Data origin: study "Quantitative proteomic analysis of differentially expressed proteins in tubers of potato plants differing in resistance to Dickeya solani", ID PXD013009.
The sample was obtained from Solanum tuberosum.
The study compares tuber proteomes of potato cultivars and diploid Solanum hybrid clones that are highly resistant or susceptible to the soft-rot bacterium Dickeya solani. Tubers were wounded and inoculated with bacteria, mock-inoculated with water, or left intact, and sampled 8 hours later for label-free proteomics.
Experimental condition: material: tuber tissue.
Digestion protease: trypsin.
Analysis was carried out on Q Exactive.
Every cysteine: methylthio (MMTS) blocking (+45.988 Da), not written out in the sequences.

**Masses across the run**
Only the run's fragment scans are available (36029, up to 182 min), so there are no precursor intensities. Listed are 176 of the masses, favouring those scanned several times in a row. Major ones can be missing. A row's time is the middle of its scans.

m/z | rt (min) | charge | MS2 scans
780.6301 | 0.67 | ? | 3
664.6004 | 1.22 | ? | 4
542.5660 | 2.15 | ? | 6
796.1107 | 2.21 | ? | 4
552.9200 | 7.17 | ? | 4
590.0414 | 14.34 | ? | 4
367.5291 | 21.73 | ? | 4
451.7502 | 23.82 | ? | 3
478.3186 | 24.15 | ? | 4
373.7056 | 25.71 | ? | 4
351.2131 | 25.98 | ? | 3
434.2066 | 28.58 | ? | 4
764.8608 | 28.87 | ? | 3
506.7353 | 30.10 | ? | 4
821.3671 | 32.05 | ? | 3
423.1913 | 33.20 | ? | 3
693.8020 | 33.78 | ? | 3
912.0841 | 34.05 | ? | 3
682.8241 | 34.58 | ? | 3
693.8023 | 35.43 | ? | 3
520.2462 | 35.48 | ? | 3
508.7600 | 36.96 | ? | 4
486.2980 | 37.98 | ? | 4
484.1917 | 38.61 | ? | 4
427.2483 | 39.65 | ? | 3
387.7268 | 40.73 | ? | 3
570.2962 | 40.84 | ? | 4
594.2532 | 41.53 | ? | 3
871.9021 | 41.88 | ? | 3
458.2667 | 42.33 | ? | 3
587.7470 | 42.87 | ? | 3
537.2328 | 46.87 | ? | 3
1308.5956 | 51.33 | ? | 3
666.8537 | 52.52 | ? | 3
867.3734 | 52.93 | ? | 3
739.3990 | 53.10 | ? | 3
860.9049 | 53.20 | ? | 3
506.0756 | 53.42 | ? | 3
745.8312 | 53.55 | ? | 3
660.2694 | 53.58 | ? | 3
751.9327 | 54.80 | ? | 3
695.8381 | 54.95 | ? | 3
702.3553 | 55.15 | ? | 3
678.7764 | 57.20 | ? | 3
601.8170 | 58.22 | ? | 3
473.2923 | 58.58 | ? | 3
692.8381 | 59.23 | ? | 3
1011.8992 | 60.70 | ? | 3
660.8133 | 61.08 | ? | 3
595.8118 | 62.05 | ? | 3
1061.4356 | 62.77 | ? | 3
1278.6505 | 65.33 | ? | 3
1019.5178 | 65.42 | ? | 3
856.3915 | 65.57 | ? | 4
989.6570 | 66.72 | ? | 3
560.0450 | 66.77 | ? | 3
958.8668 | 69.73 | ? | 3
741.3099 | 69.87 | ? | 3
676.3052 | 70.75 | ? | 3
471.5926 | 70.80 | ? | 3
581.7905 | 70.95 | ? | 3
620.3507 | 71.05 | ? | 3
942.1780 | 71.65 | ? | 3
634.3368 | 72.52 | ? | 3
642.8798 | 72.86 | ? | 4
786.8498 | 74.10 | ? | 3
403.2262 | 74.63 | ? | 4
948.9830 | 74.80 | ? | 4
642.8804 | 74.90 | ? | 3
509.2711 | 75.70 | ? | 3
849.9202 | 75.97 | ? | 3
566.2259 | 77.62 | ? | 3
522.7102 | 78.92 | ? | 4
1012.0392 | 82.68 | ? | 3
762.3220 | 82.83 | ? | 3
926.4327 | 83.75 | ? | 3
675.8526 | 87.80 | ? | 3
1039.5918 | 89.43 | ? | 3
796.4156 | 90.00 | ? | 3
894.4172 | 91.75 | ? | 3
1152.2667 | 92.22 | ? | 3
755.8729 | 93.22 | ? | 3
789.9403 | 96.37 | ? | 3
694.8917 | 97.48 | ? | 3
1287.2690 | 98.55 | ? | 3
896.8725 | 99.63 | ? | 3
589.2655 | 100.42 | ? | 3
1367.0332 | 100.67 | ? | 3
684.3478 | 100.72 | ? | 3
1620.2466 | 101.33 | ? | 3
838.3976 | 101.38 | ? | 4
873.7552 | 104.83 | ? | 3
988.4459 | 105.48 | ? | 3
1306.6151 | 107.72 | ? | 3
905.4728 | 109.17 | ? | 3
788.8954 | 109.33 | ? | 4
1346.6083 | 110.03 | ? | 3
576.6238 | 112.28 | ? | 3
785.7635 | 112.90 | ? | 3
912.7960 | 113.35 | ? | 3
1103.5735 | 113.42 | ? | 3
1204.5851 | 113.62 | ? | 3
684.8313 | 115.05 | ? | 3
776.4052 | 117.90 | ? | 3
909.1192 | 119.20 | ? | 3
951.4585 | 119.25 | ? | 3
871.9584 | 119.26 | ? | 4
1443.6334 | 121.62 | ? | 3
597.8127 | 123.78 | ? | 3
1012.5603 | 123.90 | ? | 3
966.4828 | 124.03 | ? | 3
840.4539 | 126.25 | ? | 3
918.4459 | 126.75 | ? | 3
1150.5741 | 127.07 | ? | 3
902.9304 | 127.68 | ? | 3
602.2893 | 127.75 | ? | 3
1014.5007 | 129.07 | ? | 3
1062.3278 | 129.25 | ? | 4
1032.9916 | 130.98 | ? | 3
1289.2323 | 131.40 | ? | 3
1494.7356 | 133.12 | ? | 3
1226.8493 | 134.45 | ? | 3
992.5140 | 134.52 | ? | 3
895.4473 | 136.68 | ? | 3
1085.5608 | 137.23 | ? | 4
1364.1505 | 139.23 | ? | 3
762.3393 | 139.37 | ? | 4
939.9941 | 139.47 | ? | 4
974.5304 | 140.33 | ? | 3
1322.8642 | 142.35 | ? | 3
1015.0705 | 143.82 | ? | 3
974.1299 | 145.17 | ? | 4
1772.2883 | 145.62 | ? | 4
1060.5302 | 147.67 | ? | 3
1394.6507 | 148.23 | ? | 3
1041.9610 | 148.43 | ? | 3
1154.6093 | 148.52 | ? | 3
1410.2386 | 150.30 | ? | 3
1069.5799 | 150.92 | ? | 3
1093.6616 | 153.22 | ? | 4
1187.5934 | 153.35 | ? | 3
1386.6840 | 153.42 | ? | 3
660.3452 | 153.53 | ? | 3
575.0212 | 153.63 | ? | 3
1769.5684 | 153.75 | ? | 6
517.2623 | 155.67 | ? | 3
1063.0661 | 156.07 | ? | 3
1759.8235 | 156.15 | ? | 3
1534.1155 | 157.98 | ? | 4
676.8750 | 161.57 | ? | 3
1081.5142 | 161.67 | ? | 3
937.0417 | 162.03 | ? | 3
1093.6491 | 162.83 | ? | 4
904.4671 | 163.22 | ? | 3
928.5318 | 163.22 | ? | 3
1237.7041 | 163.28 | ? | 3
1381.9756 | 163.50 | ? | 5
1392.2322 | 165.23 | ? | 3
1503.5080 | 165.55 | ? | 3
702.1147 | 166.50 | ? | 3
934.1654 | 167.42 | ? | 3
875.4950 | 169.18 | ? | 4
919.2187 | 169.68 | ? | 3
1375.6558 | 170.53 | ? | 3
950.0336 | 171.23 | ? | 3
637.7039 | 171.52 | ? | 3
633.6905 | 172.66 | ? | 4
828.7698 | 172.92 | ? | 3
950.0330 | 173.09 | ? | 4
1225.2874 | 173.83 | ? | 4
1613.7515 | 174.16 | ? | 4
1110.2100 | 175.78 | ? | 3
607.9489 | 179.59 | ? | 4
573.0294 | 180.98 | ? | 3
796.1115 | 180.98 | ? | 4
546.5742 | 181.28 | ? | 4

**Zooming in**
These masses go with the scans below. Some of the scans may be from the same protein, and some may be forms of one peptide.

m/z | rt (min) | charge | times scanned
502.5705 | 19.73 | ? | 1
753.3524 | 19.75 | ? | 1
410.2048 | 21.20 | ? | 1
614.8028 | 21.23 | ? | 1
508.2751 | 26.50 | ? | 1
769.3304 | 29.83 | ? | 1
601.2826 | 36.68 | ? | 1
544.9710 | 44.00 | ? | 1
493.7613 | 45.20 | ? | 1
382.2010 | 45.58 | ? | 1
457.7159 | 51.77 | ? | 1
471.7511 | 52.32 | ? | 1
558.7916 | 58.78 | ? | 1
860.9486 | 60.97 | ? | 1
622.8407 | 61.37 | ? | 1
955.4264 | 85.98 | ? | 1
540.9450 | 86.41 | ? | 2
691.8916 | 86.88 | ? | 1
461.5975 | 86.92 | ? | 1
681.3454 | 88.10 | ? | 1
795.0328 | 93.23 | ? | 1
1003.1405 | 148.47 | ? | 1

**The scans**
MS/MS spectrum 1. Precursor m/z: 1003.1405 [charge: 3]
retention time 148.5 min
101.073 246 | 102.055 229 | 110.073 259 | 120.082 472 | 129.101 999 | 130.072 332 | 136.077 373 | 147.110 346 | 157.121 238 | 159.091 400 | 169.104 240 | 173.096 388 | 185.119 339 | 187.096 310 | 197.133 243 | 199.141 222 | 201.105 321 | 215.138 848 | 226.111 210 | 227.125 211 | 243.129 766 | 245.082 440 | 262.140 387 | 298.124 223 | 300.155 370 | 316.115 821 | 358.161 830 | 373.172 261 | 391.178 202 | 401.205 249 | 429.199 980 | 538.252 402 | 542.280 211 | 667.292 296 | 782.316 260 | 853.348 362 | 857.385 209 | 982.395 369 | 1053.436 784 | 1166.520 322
Proposed sequence: IEDAIDEAIKWLDSNQLAEADEFEDK (prob. 0.99)
Annotated peaks: [(102.055, "immonium E"), (120.082, "immonium F"), (129.101, "y1-H2O"), (159.091, "immonium W"), (215.138, "a2"), (243.129, "b2"), (262.140, "y2"), (300.155, "internal-DAI"), (316.115, "internal-EDA"), (358.161, "b3"), (373.172, "y3-H2O"), (391.178, "y3"), (401.205, "a4"), (429.199, "b4"), (538.252, "y4"), (542.280, "b5"), (667.292, "y5"), (782.316, "y6"), (853.348, "y7"), (857.385, "b8"), (982.395, "y8"), (1053.436, "y9"), (1166.520, "y10")]

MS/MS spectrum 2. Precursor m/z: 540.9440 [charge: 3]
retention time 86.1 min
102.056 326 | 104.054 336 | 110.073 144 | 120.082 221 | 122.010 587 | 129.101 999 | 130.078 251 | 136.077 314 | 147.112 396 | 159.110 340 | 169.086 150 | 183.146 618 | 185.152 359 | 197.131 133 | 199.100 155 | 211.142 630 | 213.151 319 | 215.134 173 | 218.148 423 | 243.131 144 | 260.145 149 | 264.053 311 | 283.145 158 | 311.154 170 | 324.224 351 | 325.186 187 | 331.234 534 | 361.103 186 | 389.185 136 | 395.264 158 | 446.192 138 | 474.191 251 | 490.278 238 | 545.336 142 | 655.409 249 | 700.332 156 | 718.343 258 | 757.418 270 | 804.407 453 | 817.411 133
Proposed sequence: MKELESVCNPIIAK (prob. 0.99)
Annotated peaks: [(102.056, "immonium E"), (104.054, "immonium M"), (129.101, "y1-H2O"), (147.112, "y1"), (218.148, "y2"), (260.145, "b2"), (325.186, "internal-NPI"), (331.234, "y3"), (389.185, "b3"), (395.264, "internal-PIIA"), (655.409, "y6"), (700.332, "b6-H2O"), (718.343, "b6"), (804.407, "y7"), (817.411, "b7")]

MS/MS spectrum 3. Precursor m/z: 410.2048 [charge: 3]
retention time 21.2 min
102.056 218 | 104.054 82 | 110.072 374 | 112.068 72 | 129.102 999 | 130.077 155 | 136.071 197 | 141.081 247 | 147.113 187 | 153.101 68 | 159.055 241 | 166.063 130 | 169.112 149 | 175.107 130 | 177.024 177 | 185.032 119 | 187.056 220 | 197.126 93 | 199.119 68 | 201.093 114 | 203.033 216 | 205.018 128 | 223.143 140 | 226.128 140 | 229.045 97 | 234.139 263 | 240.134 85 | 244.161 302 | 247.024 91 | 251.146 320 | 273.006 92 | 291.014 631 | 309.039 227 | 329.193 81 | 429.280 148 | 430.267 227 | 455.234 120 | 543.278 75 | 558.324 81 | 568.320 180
Proposed sequence: APMGENAEGKPK (prob. 0.90)
Annotated peaks: [(102.056, "immonium E"), (104.054, "immonium M"), (129.102, "y1-H2O"), (147.113, "y1"), (244.161, "y2"), (429.280, "y4"), (558.324, "y5")]

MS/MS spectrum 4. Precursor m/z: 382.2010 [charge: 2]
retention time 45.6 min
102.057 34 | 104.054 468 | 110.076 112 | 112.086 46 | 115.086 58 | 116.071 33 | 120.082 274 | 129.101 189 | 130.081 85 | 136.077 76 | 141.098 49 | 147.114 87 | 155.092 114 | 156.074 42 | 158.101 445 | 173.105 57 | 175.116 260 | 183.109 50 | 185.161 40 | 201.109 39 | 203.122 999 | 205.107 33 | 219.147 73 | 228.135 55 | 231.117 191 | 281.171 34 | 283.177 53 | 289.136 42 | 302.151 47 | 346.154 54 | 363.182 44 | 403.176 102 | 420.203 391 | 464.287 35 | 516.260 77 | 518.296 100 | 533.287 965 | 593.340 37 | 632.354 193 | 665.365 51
Proposed sequence: MVGVMAR (prob. 0.25); or something else (prob. 0.75)
Annotated peaks: [(104.054, "immonium M"), (112.086, "immonium R-NH3"), (175.116, "y1"), (203.122, "a2"), (231.117, "b2"), (302.151, "internal-VMA"), (516.260, "y5-NH3"), (533.287, "y5"), (632.354, "y6")]

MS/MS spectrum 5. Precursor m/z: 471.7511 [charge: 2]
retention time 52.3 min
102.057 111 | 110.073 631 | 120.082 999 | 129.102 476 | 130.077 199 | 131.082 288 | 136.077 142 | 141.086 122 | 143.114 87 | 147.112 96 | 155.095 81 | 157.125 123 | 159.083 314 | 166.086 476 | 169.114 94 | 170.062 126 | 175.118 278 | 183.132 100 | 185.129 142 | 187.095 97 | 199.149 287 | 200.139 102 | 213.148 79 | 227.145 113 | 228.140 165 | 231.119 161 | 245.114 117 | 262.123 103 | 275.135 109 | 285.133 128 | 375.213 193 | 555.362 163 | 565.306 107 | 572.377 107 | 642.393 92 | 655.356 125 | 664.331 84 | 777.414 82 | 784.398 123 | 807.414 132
Proposed sequence: KHHFGGLF (prob. 0.90)
Annotated peaks: [(110.073, "immonium H"), (120.082, "immonium F"), (166.086, "y1"), (664.331, "b6"), (777.414, "b7")]

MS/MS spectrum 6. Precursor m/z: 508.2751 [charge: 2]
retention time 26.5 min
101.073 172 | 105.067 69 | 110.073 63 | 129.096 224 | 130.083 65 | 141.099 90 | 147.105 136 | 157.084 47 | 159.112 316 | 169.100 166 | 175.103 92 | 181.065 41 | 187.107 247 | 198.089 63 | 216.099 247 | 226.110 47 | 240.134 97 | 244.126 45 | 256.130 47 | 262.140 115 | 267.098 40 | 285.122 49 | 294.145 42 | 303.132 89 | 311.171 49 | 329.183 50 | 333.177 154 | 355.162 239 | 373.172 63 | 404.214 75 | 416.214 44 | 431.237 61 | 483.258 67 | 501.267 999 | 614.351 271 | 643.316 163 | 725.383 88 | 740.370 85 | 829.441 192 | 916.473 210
Proposed sequence: VSSQLPAADK (prob. 0.99)
Annotated peaks: [(159.112, "a2"), (169.100, "b2-H2O"), (187.107, "b2"), (198.089, "internal-SQ-H2O"), (216.099, "internal-SQ"), (240.134, "internal-PAA"), (244.126, "y2-H2O"), (256.130, "b3-H2O"), (262.140, "y2"), (285.122, "internal-SSQ-H2O"), (303.132, "internal-SSQ"), (311.171, "internal-SQL-H2O"), (329.183, "internal-SQL"), (333.177, "y3"), (355.162, "internal-PAAD"), (404.214, "y4"), (416.214, "internal-SSQL"), (483.258, "y5-H2O"), (501.267, "y5"), (614.351, "y6"), (725.383, "y7-NH3"), (829.441, "y8"), (916.473, "y9")]

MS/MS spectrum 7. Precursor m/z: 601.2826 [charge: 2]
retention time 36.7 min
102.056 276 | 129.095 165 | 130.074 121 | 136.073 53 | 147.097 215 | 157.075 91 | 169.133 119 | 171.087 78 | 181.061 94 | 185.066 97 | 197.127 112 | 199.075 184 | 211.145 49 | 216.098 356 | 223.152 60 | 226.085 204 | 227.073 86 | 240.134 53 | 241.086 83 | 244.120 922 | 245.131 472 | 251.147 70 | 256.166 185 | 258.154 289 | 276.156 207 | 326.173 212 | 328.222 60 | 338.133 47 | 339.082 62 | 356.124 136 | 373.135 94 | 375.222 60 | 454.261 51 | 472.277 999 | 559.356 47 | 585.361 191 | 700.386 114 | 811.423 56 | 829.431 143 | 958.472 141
Proposed sequence: NEEEDIPVEK (prob. 0.99)
Annotated peaks: [(102.056, "immonium E"), (216.098, "a2"), (226.085, "b2-H2O"), (276.156, "y2"), (326.173, "internal-DIP"), (373.135, "b3"), (375.222, "y3"), (454.261, "y4-H2O"), (472.277, "y4"), (585.361, "y5"), (700.386, "y6"), (811.423, "y7-H2O"), (829.431, "y7"), (958.472, "y8")]

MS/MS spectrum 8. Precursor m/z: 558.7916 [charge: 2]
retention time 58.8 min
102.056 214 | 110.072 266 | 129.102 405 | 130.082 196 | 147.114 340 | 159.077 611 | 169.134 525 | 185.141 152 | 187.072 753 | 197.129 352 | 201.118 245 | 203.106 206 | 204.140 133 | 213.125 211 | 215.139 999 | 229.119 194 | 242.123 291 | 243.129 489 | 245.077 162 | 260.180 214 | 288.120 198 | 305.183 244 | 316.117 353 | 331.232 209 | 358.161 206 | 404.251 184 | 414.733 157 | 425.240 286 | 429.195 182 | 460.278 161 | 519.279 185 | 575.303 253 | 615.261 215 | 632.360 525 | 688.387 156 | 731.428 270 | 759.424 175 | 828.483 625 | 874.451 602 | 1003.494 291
Proposed sequence: IEDAIDEAIK (prob. 0.99)
Annotated peaks: [(102.056, "immonium E"), (129.102, "y1-H2O"), (147.114, "y1"), (215.139, "a2"), (331.232, "y3"), (358.161, "b3"), (429.195, "b4"), (460.278, "y4"), (575.303, "y5"), (688.387, "y6"), (759.424, "y7"), (874.451, "y8"), (1003.494, "y9")]

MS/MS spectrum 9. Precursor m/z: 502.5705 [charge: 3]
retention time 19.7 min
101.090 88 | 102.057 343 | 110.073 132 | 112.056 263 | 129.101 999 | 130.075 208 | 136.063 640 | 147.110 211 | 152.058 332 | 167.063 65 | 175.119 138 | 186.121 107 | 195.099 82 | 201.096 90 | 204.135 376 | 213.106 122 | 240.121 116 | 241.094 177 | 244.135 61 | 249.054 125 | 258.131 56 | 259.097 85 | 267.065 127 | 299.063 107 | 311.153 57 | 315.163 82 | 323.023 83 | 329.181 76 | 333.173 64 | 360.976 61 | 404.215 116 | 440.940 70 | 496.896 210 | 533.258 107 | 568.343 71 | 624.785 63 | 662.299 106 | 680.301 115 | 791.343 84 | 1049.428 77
Proposed sequence: KEAKEEEEEAEGK (prob. 0.99)
Annotated peaks: [(204.135, "y2"), (258.131, "y5-H2O++"), (329.181, "b3"), (404.215, "y4"), (496.896, "prec-NH3+++"), (533.258, "y5"), (624.785, "y11++"), (662.299, "y6"), (680.301, "b12++"), (791.343, "y7"), (1049.428, "y9")]

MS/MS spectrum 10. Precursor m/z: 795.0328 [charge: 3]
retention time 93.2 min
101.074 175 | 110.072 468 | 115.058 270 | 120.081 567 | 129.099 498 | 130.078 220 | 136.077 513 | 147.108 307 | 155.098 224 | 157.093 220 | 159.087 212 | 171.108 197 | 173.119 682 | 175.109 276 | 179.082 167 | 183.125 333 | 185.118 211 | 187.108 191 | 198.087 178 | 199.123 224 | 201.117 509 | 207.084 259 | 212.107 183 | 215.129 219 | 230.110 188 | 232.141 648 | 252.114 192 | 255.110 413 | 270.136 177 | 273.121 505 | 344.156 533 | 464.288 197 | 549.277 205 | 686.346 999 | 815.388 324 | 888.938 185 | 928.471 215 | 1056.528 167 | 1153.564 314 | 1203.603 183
Proposed sequence: LSSDTFDGGHYFQIEPIEDGR (prob. 0.90)
Annotated peaks: [(110.072, "immonium H"), (120.081, "immonium F"), (136.077, "immonium Y"), (232.141, "y2"), (686.346, "y6"), (815.388, "y7"), (928.471, "y8"), (1056.528, "y9"), (1203.603, "y10")]

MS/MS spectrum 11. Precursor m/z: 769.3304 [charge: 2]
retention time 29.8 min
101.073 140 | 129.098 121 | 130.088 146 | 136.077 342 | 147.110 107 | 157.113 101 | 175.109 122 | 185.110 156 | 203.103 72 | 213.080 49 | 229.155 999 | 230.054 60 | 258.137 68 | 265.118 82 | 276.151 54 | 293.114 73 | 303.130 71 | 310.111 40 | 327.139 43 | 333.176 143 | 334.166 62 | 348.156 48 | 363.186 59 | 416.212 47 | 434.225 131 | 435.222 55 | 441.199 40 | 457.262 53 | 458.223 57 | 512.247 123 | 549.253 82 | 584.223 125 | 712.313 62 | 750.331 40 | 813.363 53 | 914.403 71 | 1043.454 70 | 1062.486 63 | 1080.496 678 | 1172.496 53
Proposed sequence: TTYEETTYGESEK (prob. 0.99)
Annotated peaks: [(130.088, "y1-NH3"), (136.077, "immonium Y"), (175.109, "a2"), (203.103, "b2"), (276.151, "y2"), (348.156, "b3-H2O"), (363.186, "y3"), (549.253, "y5"), (712.313, "y6"), (813.363, "y7"), (914.403, "y8"), (1043.454, "y9"), (1172.496, "y10")]

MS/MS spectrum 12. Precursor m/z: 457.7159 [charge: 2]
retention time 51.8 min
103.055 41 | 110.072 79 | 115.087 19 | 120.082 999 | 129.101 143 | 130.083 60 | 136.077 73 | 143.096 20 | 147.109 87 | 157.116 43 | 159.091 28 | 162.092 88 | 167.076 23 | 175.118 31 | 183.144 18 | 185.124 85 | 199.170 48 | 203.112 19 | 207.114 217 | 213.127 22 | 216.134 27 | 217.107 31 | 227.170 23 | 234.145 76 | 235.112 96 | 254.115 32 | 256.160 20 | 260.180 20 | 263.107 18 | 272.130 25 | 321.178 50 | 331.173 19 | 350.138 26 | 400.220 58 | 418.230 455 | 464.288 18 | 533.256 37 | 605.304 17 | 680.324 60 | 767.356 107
Proposed sequence: FSFDPSSK (prob. 0.99)
Annotated peaks: [(120.082, "immonium F"), (129.101, "y1-H2O"), (207.114, "a2"), (216.134, "y2-H2O"), (234.145, "y2"), (235.112, "b2"), (321.178, "y3"), (350.138, "internal-SFD"), (400.220, "y4-H2O"), (418.230, "y4"), (533.256, "y5"), (680.324, "y6"), (767.356, "y7")]

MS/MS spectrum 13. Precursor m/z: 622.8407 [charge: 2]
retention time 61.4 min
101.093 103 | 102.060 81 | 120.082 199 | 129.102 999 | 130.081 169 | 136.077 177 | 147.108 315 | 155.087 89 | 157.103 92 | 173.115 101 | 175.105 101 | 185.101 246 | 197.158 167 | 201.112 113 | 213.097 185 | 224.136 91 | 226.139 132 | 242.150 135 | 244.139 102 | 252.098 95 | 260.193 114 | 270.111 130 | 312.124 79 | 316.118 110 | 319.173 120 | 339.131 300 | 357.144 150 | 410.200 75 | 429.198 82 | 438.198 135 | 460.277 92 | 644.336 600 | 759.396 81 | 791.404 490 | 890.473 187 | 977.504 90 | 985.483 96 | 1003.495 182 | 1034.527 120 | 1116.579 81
Proposed sequence: KIEDAIDEAIK (prob. 0.90)
Annotated peaks: [(129.102, "y1-H2O"), (460.277, "y4"), (985.483, "b9"), (1003.495, "y9"), (1116.579, "y10")]

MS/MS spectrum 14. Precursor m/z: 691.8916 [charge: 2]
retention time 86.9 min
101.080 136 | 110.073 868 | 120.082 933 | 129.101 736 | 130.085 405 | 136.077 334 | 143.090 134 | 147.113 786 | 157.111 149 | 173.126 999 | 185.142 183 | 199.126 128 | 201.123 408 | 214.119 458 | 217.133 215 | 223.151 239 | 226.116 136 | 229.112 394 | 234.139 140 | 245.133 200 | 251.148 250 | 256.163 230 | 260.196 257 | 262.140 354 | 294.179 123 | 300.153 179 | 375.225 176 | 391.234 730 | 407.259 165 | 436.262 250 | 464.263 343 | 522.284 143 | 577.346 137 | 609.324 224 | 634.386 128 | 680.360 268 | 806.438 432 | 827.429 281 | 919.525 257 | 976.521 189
Proposed sequence: VNLHIGDGVAFLK (prob. 0.99)
Annotated peaks: [(110.073, "immonium H"), (120.082, "immonium F"), (129.101, "y1-H2O"), (130.085, "y1-NH3"), (147.113, "y1"), (214.119, "b2"), (251.148, "internal-LH"), (260.196, "y2"), (407.259, "y3"), (464.263, "b4"), (577.346, "b5"), (634.386, "y6"), (806.438, "y8"), (919.525, "y9"), (976.521, "b10")]

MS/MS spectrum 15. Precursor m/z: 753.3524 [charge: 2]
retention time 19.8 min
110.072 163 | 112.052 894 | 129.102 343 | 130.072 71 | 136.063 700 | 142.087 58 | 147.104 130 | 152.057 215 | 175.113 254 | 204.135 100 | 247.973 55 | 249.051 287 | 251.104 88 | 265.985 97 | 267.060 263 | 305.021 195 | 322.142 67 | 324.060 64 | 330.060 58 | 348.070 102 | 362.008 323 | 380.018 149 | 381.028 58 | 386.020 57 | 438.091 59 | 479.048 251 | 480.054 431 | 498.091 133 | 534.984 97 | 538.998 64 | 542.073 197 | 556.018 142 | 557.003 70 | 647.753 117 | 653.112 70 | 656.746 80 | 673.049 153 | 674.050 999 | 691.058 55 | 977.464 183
Proposed sequence: KEAKEEEEEAEGK (prob. 0.60); or something else (prob. 0.40)
Annotated peaks: [(129.102, "y1-H2O"), (204.135, "y2")]

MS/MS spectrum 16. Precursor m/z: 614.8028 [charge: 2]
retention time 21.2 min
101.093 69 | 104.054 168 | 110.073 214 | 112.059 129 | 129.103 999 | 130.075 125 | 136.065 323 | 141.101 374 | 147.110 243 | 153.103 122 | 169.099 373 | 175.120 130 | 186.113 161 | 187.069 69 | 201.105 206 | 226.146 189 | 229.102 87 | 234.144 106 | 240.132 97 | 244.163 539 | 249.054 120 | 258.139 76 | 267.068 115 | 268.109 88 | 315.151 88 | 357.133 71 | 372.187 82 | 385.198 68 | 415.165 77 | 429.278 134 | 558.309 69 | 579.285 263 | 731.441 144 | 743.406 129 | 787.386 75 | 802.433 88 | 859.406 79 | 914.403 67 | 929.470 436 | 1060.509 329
Proposed sequence: APMGENAEGKPK (prob. 0.99)
Annotated peaks: [(104.054, "immonium M"), (129.103, "y1-H2O"), (141.101, "a2"), (169.099, "b2"), (244.163, "y2"), (415.165, "internal-PMGE"), (429.278, "y4"), (579.285, "y11++"), (743.406, "y7"), (929.470, "y9"), (1060.509, "y10")]

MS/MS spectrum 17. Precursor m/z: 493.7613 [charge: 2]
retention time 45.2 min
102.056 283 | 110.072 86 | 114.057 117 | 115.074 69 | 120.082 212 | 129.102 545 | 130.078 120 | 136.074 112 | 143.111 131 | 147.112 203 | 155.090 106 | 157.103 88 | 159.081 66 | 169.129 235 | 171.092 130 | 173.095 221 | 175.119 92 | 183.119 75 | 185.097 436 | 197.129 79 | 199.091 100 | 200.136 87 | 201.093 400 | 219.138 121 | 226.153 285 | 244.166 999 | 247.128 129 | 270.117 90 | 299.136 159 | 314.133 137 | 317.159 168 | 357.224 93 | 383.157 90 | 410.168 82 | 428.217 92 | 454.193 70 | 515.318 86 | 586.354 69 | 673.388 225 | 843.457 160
Proposed sequence: [Acetyl]-AAESASAIPK (prob. 0.99)
Annotated peaks: [(102.056, "immonium E"), (129.102, "y1-H2O"), (147.112, "y1"), (226.153, "y2-H2O"), (244.166, "y2"), (314.133, "b3"), (383.157, "b4-H2O"), (454.193, "b5-H2O"), (515.318, "y5"), (586.354, "y6"), (673.388, "y7")]

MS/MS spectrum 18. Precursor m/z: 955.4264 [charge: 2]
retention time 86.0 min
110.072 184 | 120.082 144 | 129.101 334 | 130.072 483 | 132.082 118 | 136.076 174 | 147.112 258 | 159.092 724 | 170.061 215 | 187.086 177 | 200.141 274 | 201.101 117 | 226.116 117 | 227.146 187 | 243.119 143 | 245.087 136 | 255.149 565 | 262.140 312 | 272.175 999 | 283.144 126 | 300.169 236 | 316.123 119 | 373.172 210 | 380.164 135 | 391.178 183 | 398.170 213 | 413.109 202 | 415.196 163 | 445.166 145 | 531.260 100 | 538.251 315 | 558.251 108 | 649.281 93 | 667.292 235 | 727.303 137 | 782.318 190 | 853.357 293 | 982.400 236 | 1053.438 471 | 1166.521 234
Against scan 1, this peptide measures about 1097.56 Da lighter. Recurring here: that scan's y3, y4, y5, y6, y7, y8, y9 and y10.
Proposed sequence: WLDSNQLAEADEFEDK (prob. 0.99)
Annotated peaks: [(120.082, "immonium F"), (129.101, "y1-H2O"), (147.112, "y1"), (159.092, "immonium W"), (262.140, "y2"), (272.175, "a2"), (300.169, "b2"), (373.172, "y3-H2O"), (391.178, "y3"), (415.196, "b3"), (445.166, "internal-DSNQ"), (538.251, "y4"), (649.281, "y5-H2O"), (667.292, "y5"), (727.303, "b6-NH3"), (782.318, "y6"), (853.357, "y7"), (982.400, "y8"), (1053.438, "y9"), (1166.521, "y10")]

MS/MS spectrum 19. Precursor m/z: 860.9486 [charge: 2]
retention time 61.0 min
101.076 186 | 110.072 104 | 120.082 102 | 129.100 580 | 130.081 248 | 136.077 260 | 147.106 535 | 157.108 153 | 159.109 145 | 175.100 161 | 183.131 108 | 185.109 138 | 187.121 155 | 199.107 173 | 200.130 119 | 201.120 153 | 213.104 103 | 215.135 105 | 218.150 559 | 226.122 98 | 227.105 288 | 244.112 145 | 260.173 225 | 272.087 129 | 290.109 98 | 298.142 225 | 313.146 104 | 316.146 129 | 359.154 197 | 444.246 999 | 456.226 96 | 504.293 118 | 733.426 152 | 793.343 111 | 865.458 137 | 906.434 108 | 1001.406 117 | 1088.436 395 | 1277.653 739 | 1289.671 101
Proposed sequence: YAIRPYTPISDPEAK (prob. 0.90)
Annotated peaks: [(136.077, "immonium Y"), (218.150, "y2"), (298.142, "internal-PEA"), (444.246, "y4"), (504.293, "b4"), (865.458, "b7"), (1277.653, "b11")]

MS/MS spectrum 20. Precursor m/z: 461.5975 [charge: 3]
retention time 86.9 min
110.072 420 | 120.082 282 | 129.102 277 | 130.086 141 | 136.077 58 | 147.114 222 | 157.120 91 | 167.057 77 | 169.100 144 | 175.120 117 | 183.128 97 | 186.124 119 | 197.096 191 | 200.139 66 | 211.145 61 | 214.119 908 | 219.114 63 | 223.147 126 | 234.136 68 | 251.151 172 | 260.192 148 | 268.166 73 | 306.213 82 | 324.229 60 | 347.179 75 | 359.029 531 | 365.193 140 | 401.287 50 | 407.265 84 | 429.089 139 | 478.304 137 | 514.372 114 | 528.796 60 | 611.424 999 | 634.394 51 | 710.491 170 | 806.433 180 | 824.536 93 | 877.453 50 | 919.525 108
The same neutral mass as scan 14, in a different charge state and at about the same time. The peaks in common include that scan's b2, y1, y2, y3, y6, y8 and y9.
Proposed sequence: VNLHIGDGVAFLK (prob. 0.99)
Annotated peaks: [(110.072, "immonium H"), (120.082, "immonium F"), (129.102, "y1-H2O"), (130.086, "y1-NH3"), (147.114, "y1"), (186.124, "a2"), (214.119, "b2"), (219.114, "internal-AF"), (251.151, "internal-LH"), (260.192, "y2"), (365.193, "internal-NLH"), (407.265, "y3"), (478.304, "y4"), (528.796, "y10++"), (634.394, "y6"), (806.433, "y8"), (919.525, "y9")]

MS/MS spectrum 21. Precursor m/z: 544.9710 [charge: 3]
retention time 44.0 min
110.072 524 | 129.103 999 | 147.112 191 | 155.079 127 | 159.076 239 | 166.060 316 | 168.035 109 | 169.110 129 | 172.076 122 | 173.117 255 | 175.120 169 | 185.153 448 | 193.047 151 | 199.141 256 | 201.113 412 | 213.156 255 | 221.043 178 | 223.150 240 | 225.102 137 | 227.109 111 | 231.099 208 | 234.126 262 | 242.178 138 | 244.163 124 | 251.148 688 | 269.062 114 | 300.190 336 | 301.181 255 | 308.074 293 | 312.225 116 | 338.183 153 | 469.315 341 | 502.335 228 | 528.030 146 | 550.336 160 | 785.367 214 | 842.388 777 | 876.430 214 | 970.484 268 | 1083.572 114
Proposed sequence: LHSIVIKGPEEEGPK (prob. 0.99)
Annotated peaks: [(110.072, "immonium H"), (129.103, "y1-H2O"), (147.112, "y1"), (244.163, "y2"), (251.148, "b2"), (300.190, "internal-SIV"), (301.181, "y3"), (338.183, "b3"), (550.336, "b5"), (785.367, "y7"), (842.388, "y8"), (970.484, "y9"), (1083.572, "y10")]

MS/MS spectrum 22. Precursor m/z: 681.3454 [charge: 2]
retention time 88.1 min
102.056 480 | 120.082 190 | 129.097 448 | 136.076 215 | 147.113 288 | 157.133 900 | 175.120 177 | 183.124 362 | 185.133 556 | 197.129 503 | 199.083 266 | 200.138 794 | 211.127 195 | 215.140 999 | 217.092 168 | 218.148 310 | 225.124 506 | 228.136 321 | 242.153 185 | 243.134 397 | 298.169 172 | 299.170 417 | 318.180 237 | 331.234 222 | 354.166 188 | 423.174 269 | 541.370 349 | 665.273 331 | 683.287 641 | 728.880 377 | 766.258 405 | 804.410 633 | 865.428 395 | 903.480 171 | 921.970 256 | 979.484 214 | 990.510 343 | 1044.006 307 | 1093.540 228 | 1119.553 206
Against scan 2, the neutral mass is about 259.13 Da lighter. The peaks in common include that scan's y1, y2, y3 and y7.
Proposed sequence: ELESVCNPIIAK (prob. 0.99)
Annotated peaks: [(102.056, "a1"), (147.113, "y1"), (200.138, "y2-H2O"), (215.140, "a2"), (218.148, "y2"), (225.124, "b2-H2O"), (243.134, "b2"), (331.234, "y3"), (354.166, "b3-H2O"), (541.370, "y5"), (804.410, "y7"), (903.480, "y8"), (990.510, "y9"), (1119.553, "y10")]

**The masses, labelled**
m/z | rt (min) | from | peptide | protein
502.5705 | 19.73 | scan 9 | KEAKEEEEEAEGK | ASR4 (M1A8I4)
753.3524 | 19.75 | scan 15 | KEAKEEEEEAEGK (uncertain) | ASR4 (M1A8I4), if the peptide is right
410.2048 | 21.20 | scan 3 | APMGENAEGKPK | NADH-cytochrome b5 reductase (A0ABQ7UZ21)
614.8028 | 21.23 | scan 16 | APMGENAEGKPK | NADH-cytochrome b5 reductase (A0ABQ7UZ21)
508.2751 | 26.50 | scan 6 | VSSQLPAADK | Heat shock cognate 70 kDa protein (A0ABQ7W8D0)
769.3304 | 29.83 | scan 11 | TTYEETTYGESEK | ASR4 (M1A8I4)
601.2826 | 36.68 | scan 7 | NEEEDIPVEK | ASR4 (M1A8I4)
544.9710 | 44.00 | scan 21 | LHSIVIKGPEEEGPK | PITH domain-containing protein (A0ABQ7WQ62)
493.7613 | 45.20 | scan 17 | [Acetyl]-AAESASAIPK | PITH domain-containing protein (A0ABQ7WQ62)
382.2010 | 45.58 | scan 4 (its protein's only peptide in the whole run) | MVGVMAR (only a guess) | Uncharacterized protein (A0ABQ7VPW6), if the peptide is right (rests on one peptide)
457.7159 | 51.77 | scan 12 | FSFDPSSK | NADH-cytochrome b5 reductase (A0ABQ7UZ21)
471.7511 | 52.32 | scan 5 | KHHFGGLF | ASR4 (M1A8I4)
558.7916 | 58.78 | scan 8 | IEDAIDEAIK | Heat shock cognate 70 kDa protein (A0ABQ7W8D0)
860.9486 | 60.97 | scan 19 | YAIRPYTPISDPEAK | NADH-cytochrome b5 reductase (A0ABQ7UZ21)
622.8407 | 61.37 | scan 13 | KIEDAIDEAIK | Heat shock cognate 70 kDa protein (A0ABQ7W8D0)
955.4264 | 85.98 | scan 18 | WLDSNQLAEADEFEDK | Heat shock cognate 70 kDa protein (A0ABQ7W8D0)
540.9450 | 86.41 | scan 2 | MKELESVCNPIIAK | Heat shock cognate 70 kDa protein (A0ABQ7W8D0)
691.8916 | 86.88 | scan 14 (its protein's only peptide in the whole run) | VNLHIGDGVAFLK | spermidine synthase (M0ZY64) (rests on one peptide)
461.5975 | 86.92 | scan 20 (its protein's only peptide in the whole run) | VNLHIGDGVAFLK | spermidine synthase (M0ZY64) (rests on one peptide)
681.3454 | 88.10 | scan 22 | ELESVCNPIIAK | Heat shock cognate 70 kDa protein (A0ABQ7W8D0)
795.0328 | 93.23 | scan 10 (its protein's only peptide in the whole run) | LSSDTFDGGHYFQIEPIEDGR | Tubulin--tyrosine ligase-like protein 12 SET-like domain-containing protein (A0ABQ7U9B2) (rests on one peptide)
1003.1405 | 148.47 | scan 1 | IEDAIDEAIKWLDSNQLAEADEFEDK | Heat shock cognate 70 kDa protein (A0ABQ7W8D0)

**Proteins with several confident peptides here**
- Scans 1, 2, 6, 8, 13, 18 and 22: 7 peptides of Heat shock cognate 70 kDa protein (KY290_008345, A0ABQ7W8D0). These scans cover residues 564-573 and 575-615 of its 652 residues.
- Scans 3, 12, 16 and 19: 3 peptides of NADH-cytochrome b5 reductase (KY290_026622, A0ABQ7UZ21). These scans cover residues 93-100 and 113-139 of its 323 residues.
- Scans 5, 7, 9 and 11: 4 peptides of ASR4 (M1A8I4). These scans cover residues 6-13, 18-40 and 287-299 of its 306 residues. Scan 15 may belong here too.
- Scans 17 and 21: 2 peptides of PITH domain-containing protein (KY290_002474, A0ABQ7WQ62). These scans cover residues 2-11 and 72-86 of its 176 residues.